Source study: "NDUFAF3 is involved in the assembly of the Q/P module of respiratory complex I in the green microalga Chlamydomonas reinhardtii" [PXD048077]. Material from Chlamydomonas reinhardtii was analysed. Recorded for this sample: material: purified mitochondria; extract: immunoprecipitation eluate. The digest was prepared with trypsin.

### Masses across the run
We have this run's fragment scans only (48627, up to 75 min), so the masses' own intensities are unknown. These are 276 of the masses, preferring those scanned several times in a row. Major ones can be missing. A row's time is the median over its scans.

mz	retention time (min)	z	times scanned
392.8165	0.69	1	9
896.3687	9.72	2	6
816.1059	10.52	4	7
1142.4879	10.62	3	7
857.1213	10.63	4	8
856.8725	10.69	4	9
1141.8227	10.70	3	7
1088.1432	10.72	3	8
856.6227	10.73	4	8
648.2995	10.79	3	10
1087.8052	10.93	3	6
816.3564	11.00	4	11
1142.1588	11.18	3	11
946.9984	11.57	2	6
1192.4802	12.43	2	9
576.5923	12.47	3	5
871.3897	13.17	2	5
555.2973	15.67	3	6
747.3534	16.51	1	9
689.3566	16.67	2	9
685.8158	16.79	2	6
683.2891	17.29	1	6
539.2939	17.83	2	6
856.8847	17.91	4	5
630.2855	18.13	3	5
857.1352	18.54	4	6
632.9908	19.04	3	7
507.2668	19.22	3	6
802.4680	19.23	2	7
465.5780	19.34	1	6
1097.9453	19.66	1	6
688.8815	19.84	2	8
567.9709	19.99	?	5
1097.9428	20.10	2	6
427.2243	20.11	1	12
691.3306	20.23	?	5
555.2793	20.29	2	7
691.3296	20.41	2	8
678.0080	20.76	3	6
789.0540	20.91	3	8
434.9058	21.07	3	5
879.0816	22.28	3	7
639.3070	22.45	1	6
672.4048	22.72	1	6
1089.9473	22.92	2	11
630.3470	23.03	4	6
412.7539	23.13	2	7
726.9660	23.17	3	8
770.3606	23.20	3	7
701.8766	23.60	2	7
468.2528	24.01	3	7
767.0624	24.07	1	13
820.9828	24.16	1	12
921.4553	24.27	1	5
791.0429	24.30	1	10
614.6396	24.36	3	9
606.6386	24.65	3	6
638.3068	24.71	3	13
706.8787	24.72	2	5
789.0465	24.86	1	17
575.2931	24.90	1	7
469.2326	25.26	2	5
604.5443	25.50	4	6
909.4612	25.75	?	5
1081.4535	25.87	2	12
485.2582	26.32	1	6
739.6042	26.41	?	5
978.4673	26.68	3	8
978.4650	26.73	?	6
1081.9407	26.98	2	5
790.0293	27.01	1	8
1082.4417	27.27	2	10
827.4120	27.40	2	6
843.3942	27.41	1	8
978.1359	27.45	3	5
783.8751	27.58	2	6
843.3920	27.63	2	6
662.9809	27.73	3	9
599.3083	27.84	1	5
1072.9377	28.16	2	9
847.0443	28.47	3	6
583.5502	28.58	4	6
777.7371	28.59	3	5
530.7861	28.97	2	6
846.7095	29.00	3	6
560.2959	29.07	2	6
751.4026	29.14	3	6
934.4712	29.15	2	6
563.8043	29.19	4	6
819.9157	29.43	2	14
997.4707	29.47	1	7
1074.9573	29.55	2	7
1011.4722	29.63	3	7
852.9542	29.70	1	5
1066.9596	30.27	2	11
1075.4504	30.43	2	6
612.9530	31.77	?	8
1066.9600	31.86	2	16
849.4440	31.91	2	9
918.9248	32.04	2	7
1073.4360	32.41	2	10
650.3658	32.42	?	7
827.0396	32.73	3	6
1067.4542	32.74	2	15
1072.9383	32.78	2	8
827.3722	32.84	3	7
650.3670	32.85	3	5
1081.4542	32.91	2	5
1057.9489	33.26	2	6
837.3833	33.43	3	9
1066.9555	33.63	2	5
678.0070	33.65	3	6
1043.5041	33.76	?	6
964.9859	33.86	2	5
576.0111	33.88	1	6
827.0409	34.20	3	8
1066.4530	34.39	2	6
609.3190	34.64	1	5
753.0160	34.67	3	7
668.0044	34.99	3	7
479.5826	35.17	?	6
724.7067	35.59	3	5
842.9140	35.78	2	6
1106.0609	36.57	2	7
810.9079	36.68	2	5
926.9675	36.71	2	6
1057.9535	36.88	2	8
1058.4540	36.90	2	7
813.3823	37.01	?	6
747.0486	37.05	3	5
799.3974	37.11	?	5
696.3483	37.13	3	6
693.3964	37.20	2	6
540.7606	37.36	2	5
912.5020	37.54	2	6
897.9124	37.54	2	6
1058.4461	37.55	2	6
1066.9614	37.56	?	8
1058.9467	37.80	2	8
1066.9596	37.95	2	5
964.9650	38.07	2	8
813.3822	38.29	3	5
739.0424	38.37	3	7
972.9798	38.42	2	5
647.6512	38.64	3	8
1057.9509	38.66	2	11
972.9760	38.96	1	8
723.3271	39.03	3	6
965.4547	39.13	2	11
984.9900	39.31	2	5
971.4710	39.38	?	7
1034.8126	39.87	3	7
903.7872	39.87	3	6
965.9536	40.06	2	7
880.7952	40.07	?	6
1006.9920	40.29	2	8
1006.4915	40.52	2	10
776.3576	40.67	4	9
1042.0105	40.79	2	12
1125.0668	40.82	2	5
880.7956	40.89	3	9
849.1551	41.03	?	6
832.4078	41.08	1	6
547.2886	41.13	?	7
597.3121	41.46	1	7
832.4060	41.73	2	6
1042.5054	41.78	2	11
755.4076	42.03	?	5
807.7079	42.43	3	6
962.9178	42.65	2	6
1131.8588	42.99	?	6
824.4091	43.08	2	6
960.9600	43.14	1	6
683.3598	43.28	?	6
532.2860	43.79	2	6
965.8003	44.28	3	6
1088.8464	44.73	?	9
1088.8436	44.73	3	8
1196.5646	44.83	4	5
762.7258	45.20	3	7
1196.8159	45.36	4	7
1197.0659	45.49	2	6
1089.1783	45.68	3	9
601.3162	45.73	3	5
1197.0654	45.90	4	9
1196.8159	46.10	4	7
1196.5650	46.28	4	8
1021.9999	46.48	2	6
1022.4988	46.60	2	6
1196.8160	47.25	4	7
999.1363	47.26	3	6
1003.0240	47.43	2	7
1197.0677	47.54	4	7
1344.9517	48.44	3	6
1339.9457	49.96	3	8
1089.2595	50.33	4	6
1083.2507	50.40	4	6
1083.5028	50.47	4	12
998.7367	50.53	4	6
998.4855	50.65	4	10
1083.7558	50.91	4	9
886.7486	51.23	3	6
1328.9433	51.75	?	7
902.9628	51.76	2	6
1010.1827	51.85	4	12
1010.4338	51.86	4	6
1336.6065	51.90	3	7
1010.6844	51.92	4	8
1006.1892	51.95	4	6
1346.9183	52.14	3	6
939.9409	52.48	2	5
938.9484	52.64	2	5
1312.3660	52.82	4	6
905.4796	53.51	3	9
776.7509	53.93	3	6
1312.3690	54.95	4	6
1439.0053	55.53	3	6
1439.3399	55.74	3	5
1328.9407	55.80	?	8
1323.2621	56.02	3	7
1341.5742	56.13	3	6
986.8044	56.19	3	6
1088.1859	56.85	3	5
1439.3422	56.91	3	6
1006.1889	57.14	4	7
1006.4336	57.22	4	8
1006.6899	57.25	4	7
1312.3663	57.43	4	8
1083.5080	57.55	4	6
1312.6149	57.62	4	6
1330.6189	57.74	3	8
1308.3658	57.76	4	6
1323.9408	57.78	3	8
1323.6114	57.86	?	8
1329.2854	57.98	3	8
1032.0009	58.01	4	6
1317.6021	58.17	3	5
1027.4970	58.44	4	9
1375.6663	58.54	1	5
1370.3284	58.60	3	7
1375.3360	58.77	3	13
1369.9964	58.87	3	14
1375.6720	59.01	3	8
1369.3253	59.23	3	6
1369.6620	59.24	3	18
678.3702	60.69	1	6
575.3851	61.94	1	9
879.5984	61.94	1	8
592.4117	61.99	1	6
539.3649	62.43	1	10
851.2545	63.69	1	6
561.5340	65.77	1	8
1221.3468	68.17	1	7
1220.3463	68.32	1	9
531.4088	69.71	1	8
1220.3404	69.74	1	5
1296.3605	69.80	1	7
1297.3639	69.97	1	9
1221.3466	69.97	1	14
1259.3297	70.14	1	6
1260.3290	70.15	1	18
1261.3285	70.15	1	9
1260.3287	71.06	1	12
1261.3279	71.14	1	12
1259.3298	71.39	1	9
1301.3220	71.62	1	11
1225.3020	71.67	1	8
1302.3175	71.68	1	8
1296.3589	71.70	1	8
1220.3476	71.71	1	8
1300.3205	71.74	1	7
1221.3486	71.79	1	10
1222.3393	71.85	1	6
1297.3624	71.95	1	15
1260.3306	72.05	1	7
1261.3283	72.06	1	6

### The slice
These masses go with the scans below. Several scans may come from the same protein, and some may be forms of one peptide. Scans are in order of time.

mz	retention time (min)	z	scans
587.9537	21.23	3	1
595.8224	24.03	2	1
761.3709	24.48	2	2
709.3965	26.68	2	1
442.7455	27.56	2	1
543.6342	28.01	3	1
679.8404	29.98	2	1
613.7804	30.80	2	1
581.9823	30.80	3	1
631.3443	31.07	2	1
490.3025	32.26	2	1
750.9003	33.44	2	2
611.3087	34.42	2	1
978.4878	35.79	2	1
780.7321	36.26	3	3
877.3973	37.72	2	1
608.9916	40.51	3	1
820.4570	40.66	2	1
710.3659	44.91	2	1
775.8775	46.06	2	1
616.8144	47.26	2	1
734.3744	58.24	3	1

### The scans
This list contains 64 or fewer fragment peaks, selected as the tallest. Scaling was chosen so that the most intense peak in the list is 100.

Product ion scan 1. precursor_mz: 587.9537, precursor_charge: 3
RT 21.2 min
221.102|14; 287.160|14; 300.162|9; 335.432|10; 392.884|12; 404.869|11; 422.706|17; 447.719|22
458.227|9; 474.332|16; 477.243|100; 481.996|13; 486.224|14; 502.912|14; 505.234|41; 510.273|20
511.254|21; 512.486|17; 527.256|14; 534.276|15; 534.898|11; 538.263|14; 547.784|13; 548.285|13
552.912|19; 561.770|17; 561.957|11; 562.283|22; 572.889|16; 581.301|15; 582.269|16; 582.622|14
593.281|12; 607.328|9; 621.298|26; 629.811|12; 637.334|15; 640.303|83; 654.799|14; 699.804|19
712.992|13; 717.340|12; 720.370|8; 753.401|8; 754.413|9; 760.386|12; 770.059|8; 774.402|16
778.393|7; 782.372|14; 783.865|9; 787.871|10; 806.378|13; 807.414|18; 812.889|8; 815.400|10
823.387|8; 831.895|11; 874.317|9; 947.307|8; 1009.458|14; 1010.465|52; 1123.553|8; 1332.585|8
Ions assigned:
m/z 447.719: b9++
m/z 477.243: y5
m/z 505.234: b10++
m/z 538.263: b5
m/z 561.770: b11++
m/z 582.269: precursor-NH3+++
m/z 637.334: b6
m/z 640.303: y6
m/z 753.401: y7
m/z 1009.458: b10
Assignment: TGEHIVAGEDIYGGTSR [fairly confident, 90%]
From: cysteine-S-conjugate beta-lyase (CHLRE_16g669550v5, A0A2K3CUB3)

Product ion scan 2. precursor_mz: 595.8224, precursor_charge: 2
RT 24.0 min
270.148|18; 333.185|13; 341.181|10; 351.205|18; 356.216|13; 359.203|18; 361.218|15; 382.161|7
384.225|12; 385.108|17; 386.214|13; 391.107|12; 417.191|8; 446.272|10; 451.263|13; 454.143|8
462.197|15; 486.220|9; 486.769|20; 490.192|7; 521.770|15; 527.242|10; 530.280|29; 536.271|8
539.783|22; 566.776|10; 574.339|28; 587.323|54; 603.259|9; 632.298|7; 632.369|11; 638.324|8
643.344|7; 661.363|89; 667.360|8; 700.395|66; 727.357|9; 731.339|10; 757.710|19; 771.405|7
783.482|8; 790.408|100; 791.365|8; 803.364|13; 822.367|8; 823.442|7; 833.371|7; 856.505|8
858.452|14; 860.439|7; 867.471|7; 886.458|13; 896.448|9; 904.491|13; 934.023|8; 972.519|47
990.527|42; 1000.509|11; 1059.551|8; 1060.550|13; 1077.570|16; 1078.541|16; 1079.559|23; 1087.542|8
Ions assigned:
m/z 270.148: b3-H2O
m/z 333.185: y3
m/z 446.272: y4
m/z 530.280: b5
m/z 574.339: y5
m/z 643.344: y6-H2O
m/z 661.363: y6
m/z 727.357: b7-H2O
m/z 790.408: y7
m/z 858.452: b8
m/z 886.458: y8-NH3
m/z 972.519: y9-H2O
m/z 990.527: y9
m/z 1059.551: y10-H2O
m/z 1077.570: y10
Assignment: ISSLESQLASR [confident, 99%]
From: cysteine-S-conjugate beta-lyase (CHLRE_16g669550v5, A0A2K3CUB3)

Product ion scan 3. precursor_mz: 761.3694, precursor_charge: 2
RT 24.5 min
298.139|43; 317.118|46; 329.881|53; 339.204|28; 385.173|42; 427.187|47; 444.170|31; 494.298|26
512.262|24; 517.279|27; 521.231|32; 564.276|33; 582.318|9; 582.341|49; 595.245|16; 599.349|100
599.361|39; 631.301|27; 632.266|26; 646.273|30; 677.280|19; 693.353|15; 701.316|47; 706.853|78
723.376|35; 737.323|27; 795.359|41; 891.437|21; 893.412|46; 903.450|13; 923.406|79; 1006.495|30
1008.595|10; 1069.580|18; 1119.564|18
Ions assigned:
m/z 298.139: b3-H2O
m/z 339.204: int(PIQ)
m/z 385.173: b4-H2O
m/z 521.231: int(LDYE)
m/z 582.318: y5-NH3
m/z 599.349: y5
m/z 631.301: b6
m/z 923.406: b8
m/z 1006.495: y8
m/z 1119.564: y9
Assignment: VSESLDYEPIQNK [leaning, 65%]
From: Chloride channel protein (CHLRE_17g729450v5, A0A2K3CQV9), if the peptide is right

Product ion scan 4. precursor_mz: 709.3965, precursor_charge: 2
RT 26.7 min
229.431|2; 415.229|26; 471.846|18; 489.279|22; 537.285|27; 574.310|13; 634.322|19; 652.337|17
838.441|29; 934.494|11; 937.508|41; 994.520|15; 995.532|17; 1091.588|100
Ions assigned:
m/z 415.229: y3-NH3
m/z 489.279: y4
m/z 537.285: y10-H2O++
m/z 634.322: y5-H2O
m/z 652.337: y5
m/z 838.441: y7
m/z 937.508: y8
m/z 994.520: y9
m/z 995.532: y9 isotope
m/z 1091.588: y10
Assignment: NLVPGVSVYGEKR [confident, 99%]
From: rRNA 2'-O-methyltransferase fibrillarin (CHLRE_02g077300v5, A8IA86)

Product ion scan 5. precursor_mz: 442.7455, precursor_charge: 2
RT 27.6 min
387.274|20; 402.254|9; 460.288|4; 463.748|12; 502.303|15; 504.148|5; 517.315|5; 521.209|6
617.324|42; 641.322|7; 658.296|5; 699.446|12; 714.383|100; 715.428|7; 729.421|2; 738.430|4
Ions assigned:
m/z 387.274: y3
m/z 502.303: y4
m/z 617.324: y5
m/z 714.383: y6
Assignment: GLPDDLVR [confident, 99%]
From: cysteine-S-conjugate beta-lyase (CHLRE_16g669550v5, A0A2K3CUB3)

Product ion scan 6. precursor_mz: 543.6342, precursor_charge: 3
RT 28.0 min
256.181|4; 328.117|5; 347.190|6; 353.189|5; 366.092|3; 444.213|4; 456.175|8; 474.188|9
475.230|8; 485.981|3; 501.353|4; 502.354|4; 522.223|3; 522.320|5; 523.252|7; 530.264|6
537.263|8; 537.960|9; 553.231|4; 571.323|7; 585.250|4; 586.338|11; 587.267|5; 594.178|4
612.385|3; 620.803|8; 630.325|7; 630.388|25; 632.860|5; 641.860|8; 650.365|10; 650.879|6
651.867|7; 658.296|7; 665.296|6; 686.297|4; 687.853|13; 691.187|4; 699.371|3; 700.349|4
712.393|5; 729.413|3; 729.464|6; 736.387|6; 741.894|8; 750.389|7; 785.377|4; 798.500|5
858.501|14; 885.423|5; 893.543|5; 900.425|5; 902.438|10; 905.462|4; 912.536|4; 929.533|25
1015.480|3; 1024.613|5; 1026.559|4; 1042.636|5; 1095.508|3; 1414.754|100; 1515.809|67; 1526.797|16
Ions assigned:
m/z 501.353: y4
m/z 537.960: precursor-NH3+++
m/z 586.338: y10++
m/z 587.267: b5
m/z 612.385: y5-H2O
m/z 630.388: y5
m/z 641.860: y11-NH3++
m/z 650.365: y11++
m/z 699.371: y12-NH3++
m/z 700.349: b6
m/z 729.464: y6
m/z 741.894: b13++
m/z 858.501: y7
m/z 900.425: b8
m/z 929.533: y8
m/z 1024.613: y9-H2O
m/z 1042.636: y9
m/z 1414.754: y12
m/z 1515.809: y13
Assignment: LTDQELAEVEVVRK [confident, 99%]
From: Dynamin-related GTPase (CHLRE_17g724150v5, A0A2K3CQI1)

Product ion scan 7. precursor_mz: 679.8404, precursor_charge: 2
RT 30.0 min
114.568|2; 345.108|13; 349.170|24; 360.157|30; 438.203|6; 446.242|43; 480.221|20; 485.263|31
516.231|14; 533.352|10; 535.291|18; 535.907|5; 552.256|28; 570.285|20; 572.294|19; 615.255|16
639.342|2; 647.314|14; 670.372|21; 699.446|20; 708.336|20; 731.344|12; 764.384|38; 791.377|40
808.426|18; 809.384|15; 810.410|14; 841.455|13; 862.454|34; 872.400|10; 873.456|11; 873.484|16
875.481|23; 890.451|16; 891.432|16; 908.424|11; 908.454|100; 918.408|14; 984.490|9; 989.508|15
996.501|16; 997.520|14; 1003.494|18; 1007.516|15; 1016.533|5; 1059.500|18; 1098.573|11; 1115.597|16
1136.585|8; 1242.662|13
Ions assigned:
m/z 552.256: b6
m/z 708.336: b8
m/z 791.377: b9-H2O
m/z 809.384: b9
m/z 890.451: b10-H2O
m/z 891.432: b10-NH3
m/z 908.454: b10
m/z 989.508: b11-H2O
m/z 1007.516: b11
m/z 1136.585: b12
Assignment: AAQGHSVGTVVEGF [fairly confident, 90%]
From: UMP kinase (CHLRE_02g093950v5, A0A2K3E1F3)

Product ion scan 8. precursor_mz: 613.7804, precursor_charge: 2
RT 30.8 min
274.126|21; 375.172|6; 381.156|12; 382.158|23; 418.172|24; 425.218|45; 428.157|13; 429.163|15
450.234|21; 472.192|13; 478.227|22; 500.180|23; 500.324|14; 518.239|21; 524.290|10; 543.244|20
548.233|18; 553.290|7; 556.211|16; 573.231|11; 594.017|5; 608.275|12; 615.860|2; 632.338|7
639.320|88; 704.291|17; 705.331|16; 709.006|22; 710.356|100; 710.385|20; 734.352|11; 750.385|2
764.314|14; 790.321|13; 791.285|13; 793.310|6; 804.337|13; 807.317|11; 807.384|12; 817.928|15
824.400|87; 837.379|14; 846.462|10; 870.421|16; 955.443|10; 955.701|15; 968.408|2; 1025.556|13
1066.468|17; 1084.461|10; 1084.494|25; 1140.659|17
Ions assigned:
m/z 425.218: y3
m/z 478.227: y8++
m/z 500.180: b5-NH3
m/z 524.290: y4
m/z 639.320: y5
m/z 710.356: y6
m/z 807.384: y7-NH3
m/z 824.400: y7
m/z 955.443: y8
m/z 1066.468: y9-H2O
m/z 1084.494: y9
Assignment: AAEMNADVFMK [confident, 99%]
From: UMP kinase (CHLRE_02g093950v5, A0A2K3E1F3)

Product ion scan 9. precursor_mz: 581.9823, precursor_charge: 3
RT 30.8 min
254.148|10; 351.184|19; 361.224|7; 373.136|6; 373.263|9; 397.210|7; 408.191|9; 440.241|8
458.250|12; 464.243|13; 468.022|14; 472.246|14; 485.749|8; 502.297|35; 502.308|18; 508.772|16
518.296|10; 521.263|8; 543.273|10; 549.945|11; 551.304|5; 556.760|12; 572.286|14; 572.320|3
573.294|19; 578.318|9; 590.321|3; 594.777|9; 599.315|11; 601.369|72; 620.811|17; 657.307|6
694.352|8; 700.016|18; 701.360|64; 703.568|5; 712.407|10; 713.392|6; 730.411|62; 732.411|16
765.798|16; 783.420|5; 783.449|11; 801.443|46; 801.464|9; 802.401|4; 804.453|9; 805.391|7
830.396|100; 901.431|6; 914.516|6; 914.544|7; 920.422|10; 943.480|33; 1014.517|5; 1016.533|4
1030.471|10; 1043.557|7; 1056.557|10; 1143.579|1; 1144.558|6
Ions assigned:
m/z 351.184: b6++
m/z 373.136: int(DQE)
m/z 373.263: y3
m/z 472.246: b8++
m/z 502.297: y4
m/z 572.286: b10++
m/z 573.294: b5
m/z 601.369: y5
m/z 694.352: y12++
m/z 701.360: b6
m/z 712.407: y6-H2O
m/z 713.392: y6-NH3
m/z 730.411: y6
m/z 783.449: y7-H2O
m/z 801.443: y7
m/z 802.401: a7
m/z 830.396: b7
m/z 914.544: y8
m/z 943.480: b8
m/z 1014.517: b9
m/z 1043.557: y9
m/z 1143.579: b10
Assignment: SRLTDQELAEVEVVR [confident, 99%]
From: Dynamin-related GTPase (CHLRE_17g724150v5, A0A2K3CQI1)

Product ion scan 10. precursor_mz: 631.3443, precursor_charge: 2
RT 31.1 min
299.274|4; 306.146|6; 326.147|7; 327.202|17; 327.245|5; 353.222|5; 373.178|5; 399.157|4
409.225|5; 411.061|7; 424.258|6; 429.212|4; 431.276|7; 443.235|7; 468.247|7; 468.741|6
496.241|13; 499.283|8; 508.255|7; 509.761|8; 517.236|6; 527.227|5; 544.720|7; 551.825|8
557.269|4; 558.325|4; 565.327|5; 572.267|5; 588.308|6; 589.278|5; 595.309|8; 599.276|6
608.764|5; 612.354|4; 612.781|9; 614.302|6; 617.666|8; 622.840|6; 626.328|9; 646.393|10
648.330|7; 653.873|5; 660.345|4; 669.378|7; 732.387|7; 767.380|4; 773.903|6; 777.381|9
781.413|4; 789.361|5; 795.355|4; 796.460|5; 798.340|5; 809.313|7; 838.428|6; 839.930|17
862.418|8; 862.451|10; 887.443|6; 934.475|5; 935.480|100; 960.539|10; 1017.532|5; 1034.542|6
Compared with scan 4, this peptide measures about 156.10 Da lighter. Moved by the same mass: that scan's y5 to 496.241 (y4 here), y8 to 781.413 (y7 here), y9 to 838.428 (y8 here), y10 to 935.480 (y9 here).
Ions assigned:
m/z 327.202: b3
m/z 424.258: b4
m/z 468.247: y9++
m/z 496.241: y4
m/z 565.327: y11-H2O++
m/z 595.309: y5
m/z 622.840: precursor-NH3++
m/z 781.413: y7
m/z 838.428: y8
m/z 935.480: y9
m/z 1017.532: y10-NH3
m/z 1034.542: y10
Assignment: NLVPGVSVYGEK [confident, 99%]
From: rRNA 2'-O-methyltransferase fibrillarin (CHLRE_02g077300v5, A8IA86)

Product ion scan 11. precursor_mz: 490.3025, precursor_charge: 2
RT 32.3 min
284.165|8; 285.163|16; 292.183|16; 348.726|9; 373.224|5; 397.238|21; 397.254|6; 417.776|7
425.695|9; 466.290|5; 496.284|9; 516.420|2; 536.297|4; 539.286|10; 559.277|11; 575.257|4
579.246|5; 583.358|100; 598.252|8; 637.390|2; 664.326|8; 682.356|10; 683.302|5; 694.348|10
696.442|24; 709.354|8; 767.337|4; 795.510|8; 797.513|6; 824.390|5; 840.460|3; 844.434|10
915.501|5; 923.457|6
Ions assigned:
m/z 284.165: b3
m/z 292.183: y5++
m/z 348.726: y6++
m/z 373.224: y3
m/z 583.358: y5
m/z 696.442: y6
m/z 795.510: y7
Assignment: SPVIPLPTR [confident, 99%]
From: Uncharacterized protein (CHLRE_03g213425v5, A8JBX5)

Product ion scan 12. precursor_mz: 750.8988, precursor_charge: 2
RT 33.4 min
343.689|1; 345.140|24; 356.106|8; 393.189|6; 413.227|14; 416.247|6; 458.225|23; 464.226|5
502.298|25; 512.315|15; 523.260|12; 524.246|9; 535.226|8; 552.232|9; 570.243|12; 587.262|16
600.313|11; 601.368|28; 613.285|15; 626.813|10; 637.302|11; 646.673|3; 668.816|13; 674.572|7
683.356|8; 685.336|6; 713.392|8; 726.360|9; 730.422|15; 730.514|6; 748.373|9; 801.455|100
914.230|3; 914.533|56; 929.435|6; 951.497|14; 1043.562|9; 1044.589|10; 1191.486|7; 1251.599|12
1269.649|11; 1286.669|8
Compared with scan 6, this peptide measures about 128.10 Da lighter. Shared peaks include scan 6's b5. Moved by the same mass: scan 6's y5 to 502.298 (y4 here), y6 to 601.368 (y5 here), y9 to 914.533 (y8 here), y12 to 1286.669 (y11 here).
Ions assigned:
m/z 345.140: int(TDQ)
m/z 458.225: b4
m/z 502.298: y4
m/z 570.243: b5-NH3
m/z 587.262: b5
m/z 601.368: y5
m/z 713.392: y6-NH3
m/z 730.422: y6
m/z 801.455: y7
m/z 914.533: y8
m/z 1043.562: y9
m/z 1269.649: y11-NH3
m/z 1286.669: y11
Assignment: LTDQELAEVEVVR [confident, 99%]
From: Dynamin-related GTPase (CHLRE_17g724150v5, A0A2K3CQI1)

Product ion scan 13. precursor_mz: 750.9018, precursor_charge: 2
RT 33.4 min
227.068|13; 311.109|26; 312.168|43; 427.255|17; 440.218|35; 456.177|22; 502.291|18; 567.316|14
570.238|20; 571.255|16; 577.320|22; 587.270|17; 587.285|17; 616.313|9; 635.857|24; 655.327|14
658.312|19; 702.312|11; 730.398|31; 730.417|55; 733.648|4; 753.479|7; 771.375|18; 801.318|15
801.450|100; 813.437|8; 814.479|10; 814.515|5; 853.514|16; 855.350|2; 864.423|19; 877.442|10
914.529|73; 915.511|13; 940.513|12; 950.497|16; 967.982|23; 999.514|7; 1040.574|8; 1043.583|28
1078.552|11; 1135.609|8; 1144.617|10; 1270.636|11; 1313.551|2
Same precursor as scan 12 and at about the same time. The peaks in common include that scan's b5, y4, y6, y7, y8 and y9.
Ions assigned:
m/z 427.255: int(VEVV)
m/z 440.218: b4-H2O
m/z 502.291: y4
m/z 570.238: b5-NH3
m/z 577.320: y10-H2O++
m/z 587.270: b5
m/z 730.417: y6
m/z 771.375: b7
m/z 801.450: y7
m/z 914.529: y8
m/z 999.514: b9
m/z 1043.583: y9
Assignment: LTDQELAEVEVVR [fairly confident, 90%]
From: Dynamin-related GTPase (CHLRE_17g724150v5, A0A2K3CQI1)

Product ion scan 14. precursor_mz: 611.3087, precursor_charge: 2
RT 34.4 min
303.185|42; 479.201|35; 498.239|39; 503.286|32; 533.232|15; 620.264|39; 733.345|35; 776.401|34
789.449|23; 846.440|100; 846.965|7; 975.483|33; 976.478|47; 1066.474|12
Ions assigned:
m/z 503.286: int(FELL)
m/z 533.232: y4
m/z 620.264: y5
m/z 733.345: y6
m/z 846.440: y7
m/z 975.483: y8
Assignment: VFELLSDDQR [confident, 99%]
From: Succinate dehydrogenase assembly factor 3 (CHLRE_06g278242v5, A8J8W4)

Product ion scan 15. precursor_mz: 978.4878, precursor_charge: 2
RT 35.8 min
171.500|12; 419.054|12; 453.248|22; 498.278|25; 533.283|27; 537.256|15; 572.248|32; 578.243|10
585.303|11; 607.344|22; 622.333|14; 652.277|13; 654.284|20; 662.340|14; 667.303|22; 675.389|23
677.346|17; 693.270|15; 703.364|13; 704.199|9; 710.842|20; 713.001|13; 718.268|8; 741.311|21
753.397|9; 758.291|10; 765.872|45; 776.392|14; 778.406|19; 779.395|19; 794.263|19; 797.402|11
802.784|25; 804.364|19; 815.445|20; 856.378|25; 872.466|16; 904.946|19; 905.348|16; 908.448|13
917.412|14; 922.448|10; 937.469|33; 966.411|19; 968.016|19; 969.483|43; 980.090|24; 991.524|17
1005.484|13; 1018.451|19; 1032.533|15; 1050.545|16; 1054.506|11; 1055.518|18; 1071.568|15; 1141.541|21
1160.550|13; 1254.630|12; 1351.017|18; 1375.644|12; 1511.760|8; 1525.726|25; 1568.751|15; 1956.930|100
Ions assigned:
m/z 533.283: y5
m/z 677.346: y7
m/z 776.392: y16-NH3++
m/z 778.406: y8
m/z 797.402: b9-H2O
m/z 969.483: precursor-H2O++
m/z 1054.506: y10
m/z 1141.541: y11
m/z 1160.550: b12-H2O
m/z 1254.630: y12
m/z 1511.760: y15
m/z 1568.751: y16
Assignment: QATSGGSLLSFETGSVEASK [fairly confident, 90%]
From: cysteine-S-conjugate beta-lyase (CHLRE_16g669550v5, A0A2K3CUB3)

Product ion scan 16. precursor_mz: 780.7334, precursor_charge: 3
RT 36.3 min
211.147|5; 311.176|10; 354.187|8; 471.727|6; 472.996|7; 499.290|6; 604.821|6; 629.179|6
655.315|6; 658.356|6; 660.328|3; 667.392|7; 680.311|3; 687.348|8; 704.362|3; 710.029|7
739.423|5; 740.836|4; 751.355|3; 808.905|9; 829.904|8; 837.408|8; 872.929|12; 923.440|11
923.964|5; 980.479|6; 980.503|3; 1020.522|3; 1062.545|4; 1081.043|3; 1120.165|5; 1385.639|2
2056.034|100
Ions assigned:
m/z 808.905: y13++
m/z 837.408: y14++
m/z 872.929: y15++
m/z 2056.034: y18
Assignment: AAAAPLTAGVPASDREQWLMER [tentative, 60%]
From: cysteine-S-conjugate beta-lyase (CHLRE_16g669550v5, A0A2K3CUB3), if the peptide is right

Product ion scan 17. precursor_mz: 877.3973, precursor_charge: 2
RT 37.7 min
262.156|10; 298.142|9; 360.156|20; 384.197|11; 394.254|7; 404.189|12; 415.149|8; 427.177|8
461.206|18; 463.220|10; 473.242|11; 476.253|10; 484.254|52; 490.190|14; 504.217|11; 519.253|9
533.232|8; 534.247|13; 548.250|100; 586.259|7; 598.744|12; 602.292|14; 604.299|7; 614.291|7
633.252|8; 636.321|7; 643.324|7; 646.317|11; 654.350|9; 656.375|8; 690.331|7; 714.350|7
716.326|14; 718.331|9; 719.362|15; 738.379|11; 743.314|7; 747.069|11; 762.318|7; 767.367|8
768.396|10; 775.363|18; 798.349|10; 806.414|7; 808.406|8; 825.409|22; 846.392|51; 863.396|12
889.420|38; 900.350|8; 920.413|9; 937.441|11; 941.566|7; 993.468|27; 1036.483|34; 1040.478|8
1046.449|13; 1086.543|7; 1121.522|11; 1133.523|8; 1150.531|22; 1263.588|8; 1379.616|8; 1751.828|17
Ions assigned:
m/z 404.189: y4
m/z 504.217: b4
m/z 533.232: y5
m/z 633.252: b5
m/z 646.317: y6
m/z 743.314: b6-H2O
m/z 775.363: y7
m/z 846.392: y8
m/z 993.468: y9
m/z 1121.522: y10
m/z 1379.616: y12
Assignment: TC[Carbamidomethyl]LEEQFAELEGGDR [confident, 99%]
From: cysteine-S-conjugate beta-lyase (CHLRE_16g669550v5, A0A2K3CUB3)
Likely also present: IMDEINFGNGLPEM[Oxidation]R (2+, m/z 876.41): y4 548.250, b6 716.326, b7 863.396, y8 889.420, y9 1036.483, y10 1150.531

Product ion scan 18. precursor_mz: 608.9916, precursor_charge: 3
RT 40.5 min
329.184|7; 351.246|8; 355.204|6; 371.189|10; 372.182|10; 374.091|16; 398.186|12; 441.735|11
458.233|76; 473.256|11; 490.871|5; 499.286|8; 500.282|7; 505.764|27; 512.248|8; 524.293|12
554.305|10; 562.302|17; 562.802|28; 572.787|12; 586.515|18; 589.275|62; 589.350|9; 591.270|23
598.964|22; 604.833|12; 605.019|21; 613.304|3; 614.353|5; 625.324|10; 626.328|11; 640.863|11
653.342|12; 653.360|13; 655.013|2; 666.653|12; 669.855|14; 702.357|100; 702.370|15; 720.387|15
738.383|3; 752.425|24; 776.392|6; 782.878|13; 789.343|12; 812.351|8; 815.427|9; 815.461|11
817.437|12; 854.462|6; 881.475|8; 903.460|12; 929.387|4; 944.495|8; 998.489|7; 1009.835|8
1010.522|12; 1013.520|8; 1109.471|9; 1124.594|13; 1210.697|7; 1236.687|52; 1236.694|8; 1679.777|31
Ions assigned:
m/z 329.184: int(AEK)
m/z 458.233: y4
m/z 499.286: b5
m/z 505.764: b10++
m/z 562.302: b11++
m/z 589.275: y5
m/z 653.360: b7
m/z 702.357: y6
m/z 720.387: y13++
m/z 752.425: b8
m/z 881.475: b9
m/z 944.495: y8
m/z 1010.522: b10
m/z 1236.687: b12
Assignment: GAEKLPGVEEILMPGER [confident, 99%]
From: cysteine-S-conjugate beta-lyase (CHLRE_16g669550v5, A0A2K3CUB3)

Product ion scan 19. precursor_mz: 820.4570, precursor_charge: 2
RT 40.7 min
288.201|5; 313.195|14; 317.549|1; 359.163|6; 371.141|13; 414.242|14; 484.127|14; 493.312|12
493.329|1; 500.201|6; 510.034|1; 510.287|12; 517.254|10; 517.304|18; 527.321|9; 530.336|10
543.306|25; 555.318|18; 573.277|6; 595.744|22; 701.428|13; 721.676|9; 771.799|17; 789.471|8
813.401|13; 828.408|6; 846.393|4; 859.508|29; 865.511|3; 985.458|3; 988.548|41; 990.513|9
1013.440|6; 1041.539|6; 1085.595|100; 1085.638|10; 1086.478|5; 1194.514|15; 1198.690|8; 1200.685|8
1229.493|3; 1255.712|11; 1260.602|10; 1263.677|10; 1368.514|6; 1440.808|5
Ions assigned:
m/z 288.201: y2
m/z 313.195: b3
m/z 527.321: a5
m/z 543.306: y10++
m/z 555.318: b5
m/z 701.428: y6
m/z 859.508: y8
m/z 988.548: y9
m/z 1085.595: y10
m/z 1198.690: y11
m/z 1440.808: y13
Assignment: AQIELPEASTQALLR [confident, 99%]
From: ER membrane protein complex subunit 2 (CHLRE_13g579950v5, A0A2K3D0B1)

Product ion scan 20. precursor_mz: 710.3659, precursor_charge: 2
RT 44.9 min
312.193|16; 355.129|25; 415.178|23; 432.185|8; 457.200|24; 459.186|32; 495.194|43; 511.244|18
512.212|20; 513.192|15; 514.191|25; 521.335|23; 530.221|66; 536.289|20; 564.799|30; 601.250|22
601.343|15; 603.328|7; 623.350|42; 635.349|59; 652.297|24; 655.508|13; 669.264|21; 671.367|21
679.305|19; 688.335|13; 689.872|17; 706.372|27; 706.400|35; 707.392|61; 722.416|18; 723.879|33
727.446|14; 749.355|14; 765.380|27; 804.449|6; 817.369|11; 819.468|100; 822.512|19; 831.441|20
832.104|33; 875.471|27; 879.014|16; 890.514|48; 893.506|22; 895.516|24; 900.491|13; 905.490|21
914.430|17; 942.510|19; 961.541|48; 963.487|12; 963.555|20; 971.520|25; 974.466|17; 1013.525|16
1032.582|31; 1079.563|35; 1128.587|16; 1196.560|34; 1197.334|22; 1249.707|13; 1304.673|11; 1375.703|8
Ions assigned:
m/z 459.186: b5
m/z 512.212: b6-H2O
m/z 513.192: b6-NH3
m/z 530.221: b6
m/z 601.250: b7
m/z 635.349: y5
m/z 706.400: y6
m/z 819.468: y7
m/z 890.514: y8
m/z 914.430: b10
m/z 961.541: y9
m/z 1032.582: y10
Assignment: SADNAAALAEFLAR [confident, 99%]
From: cysteine-S-conjugate beta-lyase (CHLRE_16g669550v5, A0A2K3CUB3)

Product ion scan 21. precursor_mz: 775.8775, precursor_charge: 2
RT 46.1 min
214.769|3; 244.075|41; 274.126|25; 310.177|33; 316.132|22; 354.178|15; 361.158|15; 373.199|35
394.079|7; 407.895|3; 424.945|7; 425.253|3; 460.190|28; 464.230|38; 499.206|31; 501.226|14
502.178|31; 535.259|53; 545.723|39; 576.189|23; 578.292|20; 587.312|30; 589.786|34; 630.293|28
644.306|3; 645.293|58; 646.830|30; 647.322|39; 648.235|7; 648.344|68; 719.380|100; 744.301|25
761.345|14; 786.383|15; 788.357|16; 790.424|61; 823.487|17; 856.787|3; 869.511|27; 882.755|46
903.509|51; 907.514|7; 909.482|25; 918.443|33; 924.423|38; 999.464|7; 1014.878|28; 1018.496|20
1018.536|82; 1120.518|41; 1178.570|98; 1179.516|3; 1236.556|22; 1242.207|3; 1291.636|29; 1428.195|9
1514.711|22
Ions assigned:
m/z 464.230: y4
m/z 535.259: y5
m/z 589.786: y11++
m/z 648.344: y6
m/z 719.380: y7
m/z 744.301: b6-NH3
m/z 761.345: b6
m/z 790.424: y8
m/z 903.509: y9
m/z 999.464: b9-NH3
m/z 1018.536: y10
m/z 1178.570: y11
m/z 1291.636: y12
Assignment: MQIC[Carbamidomethyl]DIAAIAAMSR [confident, 99%]
From: cysteine-S-conjugate beta-lyase (CHLRE_16g669550v5, A0A2K3CUB3)

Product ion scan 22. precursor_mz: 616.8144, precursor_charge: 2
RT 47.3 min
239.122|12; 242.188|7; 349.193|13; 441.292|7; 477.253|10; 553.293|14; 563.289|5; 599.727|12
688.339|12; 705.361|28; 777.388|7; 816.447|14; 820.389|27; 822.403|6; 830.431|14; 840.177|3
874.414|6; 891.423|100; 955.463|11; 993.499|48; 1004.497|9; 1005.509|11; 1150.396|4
Ions assigned:
m/z 349.193: y3
m/z 477.253: y4
m/z 688.339: y6-NH3
m/z 705.361: y6
m/z 820.389: y7
m/z 874.414: y8-NH3
m/z 891.423: y8
m/z 955.463: b9
m/z 1004.497: y9
m/z 1005.509: y9 isotope
Assignment: DLIADLDQAMK [confident, 99%]
From: cysteine-S-conjugate beta-lyase (CHLRE_16g669550v5, A0A2K3CUB3)

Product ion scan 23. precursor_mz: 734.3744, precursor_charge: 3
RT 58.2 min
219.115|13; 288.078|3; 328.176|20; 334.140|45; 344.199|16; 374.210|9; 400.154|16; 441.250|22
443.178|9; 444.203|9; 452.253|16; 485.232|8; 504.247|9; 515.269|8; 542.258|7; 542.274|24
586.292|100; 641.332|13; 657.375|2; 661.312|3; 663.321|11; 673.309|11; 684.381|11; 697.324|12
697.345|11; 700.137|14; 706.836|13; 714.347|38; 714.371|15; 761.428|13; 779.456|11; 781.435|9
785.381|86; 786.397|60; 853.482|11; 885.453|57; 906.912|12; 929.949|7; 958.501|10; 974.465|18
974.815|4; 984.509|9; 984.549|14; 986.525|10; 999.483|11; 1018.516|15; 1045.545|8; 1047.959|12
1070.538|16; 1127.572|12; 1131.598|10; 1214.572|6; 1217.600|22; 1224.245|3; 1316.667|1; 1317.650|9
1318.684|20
Ions assigned:
m/z 334.140: int(FAD)
m/z 344.199: b3
m/z 374.210: y3
m/z 441.250: b4
m/z 542.258: int(PMVDV)
m/z 586.292: y5
m/z 641.332: int(PMVDVV)
m/z 697.324: y6-NH3
m/z 714.347: y6
m/z 785.381: y7
m/z 786.397: b7
m/z 885.453: b8
m/z 984.509: b9
m/z 999.483: y9
m/z 1070.538: y10
m/z 1131.598: b10
m/z 1217.600: y11
m/z 1316.667: y12
m/z 1317.650: b12
Assignment: MLVPMVDVVFADVAQPDQAR [confident, 99%]
From: rRNA 2'-O-methyltransferase fibrillarin (CHLRE_02g077300v5, A8IA86)

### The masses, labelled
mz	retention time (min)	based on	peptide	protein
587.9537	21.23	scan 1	TGEHIVAGEDIYGGTSR	cysteine-S-conjugate beta-lyase (A0A2K3CUB3)
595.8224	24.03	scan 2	ISSLESQLASR	cysteine-S-conjugate beta-lyase (A0A2K3CUB3)
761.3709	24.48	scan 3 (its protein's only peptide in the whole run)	VSESLDYEPIQNK (uncertain)	Chloride channel protein (A0A2K3CQV9), if the peptide is right (rests on one peptide)
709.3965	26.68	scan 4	NLVPGVSVYGEKR	rRNA 2'-O-methyltransferase fibrillarin (A8IA86)
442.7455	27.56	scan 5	GLPDDLVR	cysteine-S-conjugate beta-lyase (A0A2K3CUB3)
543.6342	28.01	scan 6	LTDQELAEVEVVRK	Dynamin-related GTPase (A0A2K3CQI1)
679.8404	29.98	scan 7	AAQGHSVGTVVEGF	UMP kinase (A0A2K3E1F3)
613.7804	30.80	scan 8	AAEMNADVFMK	UMP kinase (A0A2K3E1F3)
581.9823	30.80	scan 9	SRLTDQELAEVEVVR	Dynamin-related GTPase (A0A2K3CQI1)
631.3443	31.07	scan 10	NLVPGVSVYGEK	rRNA 2'-O-methyltransferase fibrillarin (A8IA86)
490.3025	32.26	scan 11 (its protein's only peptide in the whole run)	SPVIPLPTR	Uncharacterized protein (A8JBX5) (rests on one peptide)
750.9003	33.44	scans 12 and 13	LTDQELAEVEVVR	Dynamin-related GTPase (A0A2K3CQI1)
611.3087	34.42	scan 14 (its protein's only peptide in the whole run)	VFELLSDDQR	Succinate dehydrogenase assembly factor 3 (A8J8W4) (rests on one peptide)
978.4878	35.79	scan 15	QATSGGSLLSFETGSVEASK	cysteine-S-conjugate beta-lyase (A0A2K3CUB3)
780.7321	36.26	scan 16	AAAAPLTAGVPASDREQWLMER (uncertain)	cysteine-S-conjugate beta-lyase (A0A2K3CUB3), if the peptide is right
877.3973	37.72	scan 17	TC[Carbamidomethyl]LEEQFAELEGGDR	cysteine-S-conjugate beta-lyase (A0A2K3CUB3)
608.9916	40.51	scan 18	GAEKLPGVEEILMPGER	cysteine-S-conjugate beta-lyase (A0A2K3CUB3)
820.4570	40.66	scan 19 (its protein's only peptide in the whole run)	AQIELPEASTQALLR	ER membrane protein complex subunit 2 (A0A2K3D0B1) (rests on one peptide)
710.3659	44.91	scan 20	SADNAAALAEFLAR	cysteine-S-conjugate beta-lyase (A0A2K3CUB3)
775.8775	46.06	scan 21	MQIC[Carbamidomethyl]DIAAIAAMSR	cysteine-S-conjugate beta-lyase (A0A2K3CUB3)
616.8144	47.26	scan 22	DLIADLDQAMK	cysteine-S-conjugate beta-lyase (A0A2K3CUB3)
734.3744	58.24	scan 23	MLVPMVDVVFADVAQPDQAR	rRNA 2'-O-methyltransferase fibrillarin (A8IA86)

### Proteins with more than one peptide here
- Scans 1, 2, 5, 15, 17, 18, 20, 21 and 22: 9 peptides of cysteine-S-conjugate beta-lyase (CHLRE_16g669550v5, A0A2K3CUB3). These scans cover residues 193-209, 305-319, 339-355, 401-414, 505-518, 542-561, 603-610, 620-630 and 703-713 of its 721 residues. Scan 16 may belong here too.
- Scans 4, 10 and 23: 3 peptides of rRNA 2'-O-methyltransferase fibrillarin (CHLRE_02g077300v5, A8IA86). These scans cover residues 104-116 and 219-238 of its 315 residues.
- Scans 6, 9, 12 and 13: 3 peptides of Dynamin-related GTPase (CHLRE_17g724150v5, A0A2K3CQI1). These scans cover residues 713-728 of its 904 residues.
- Scans 7 and 8: 2 peptides of UMP kinase (CHLRE_02g093950v5, A0A2K3E1F3). These scans cover residues 276-286 and 352-365 of its 365 residues.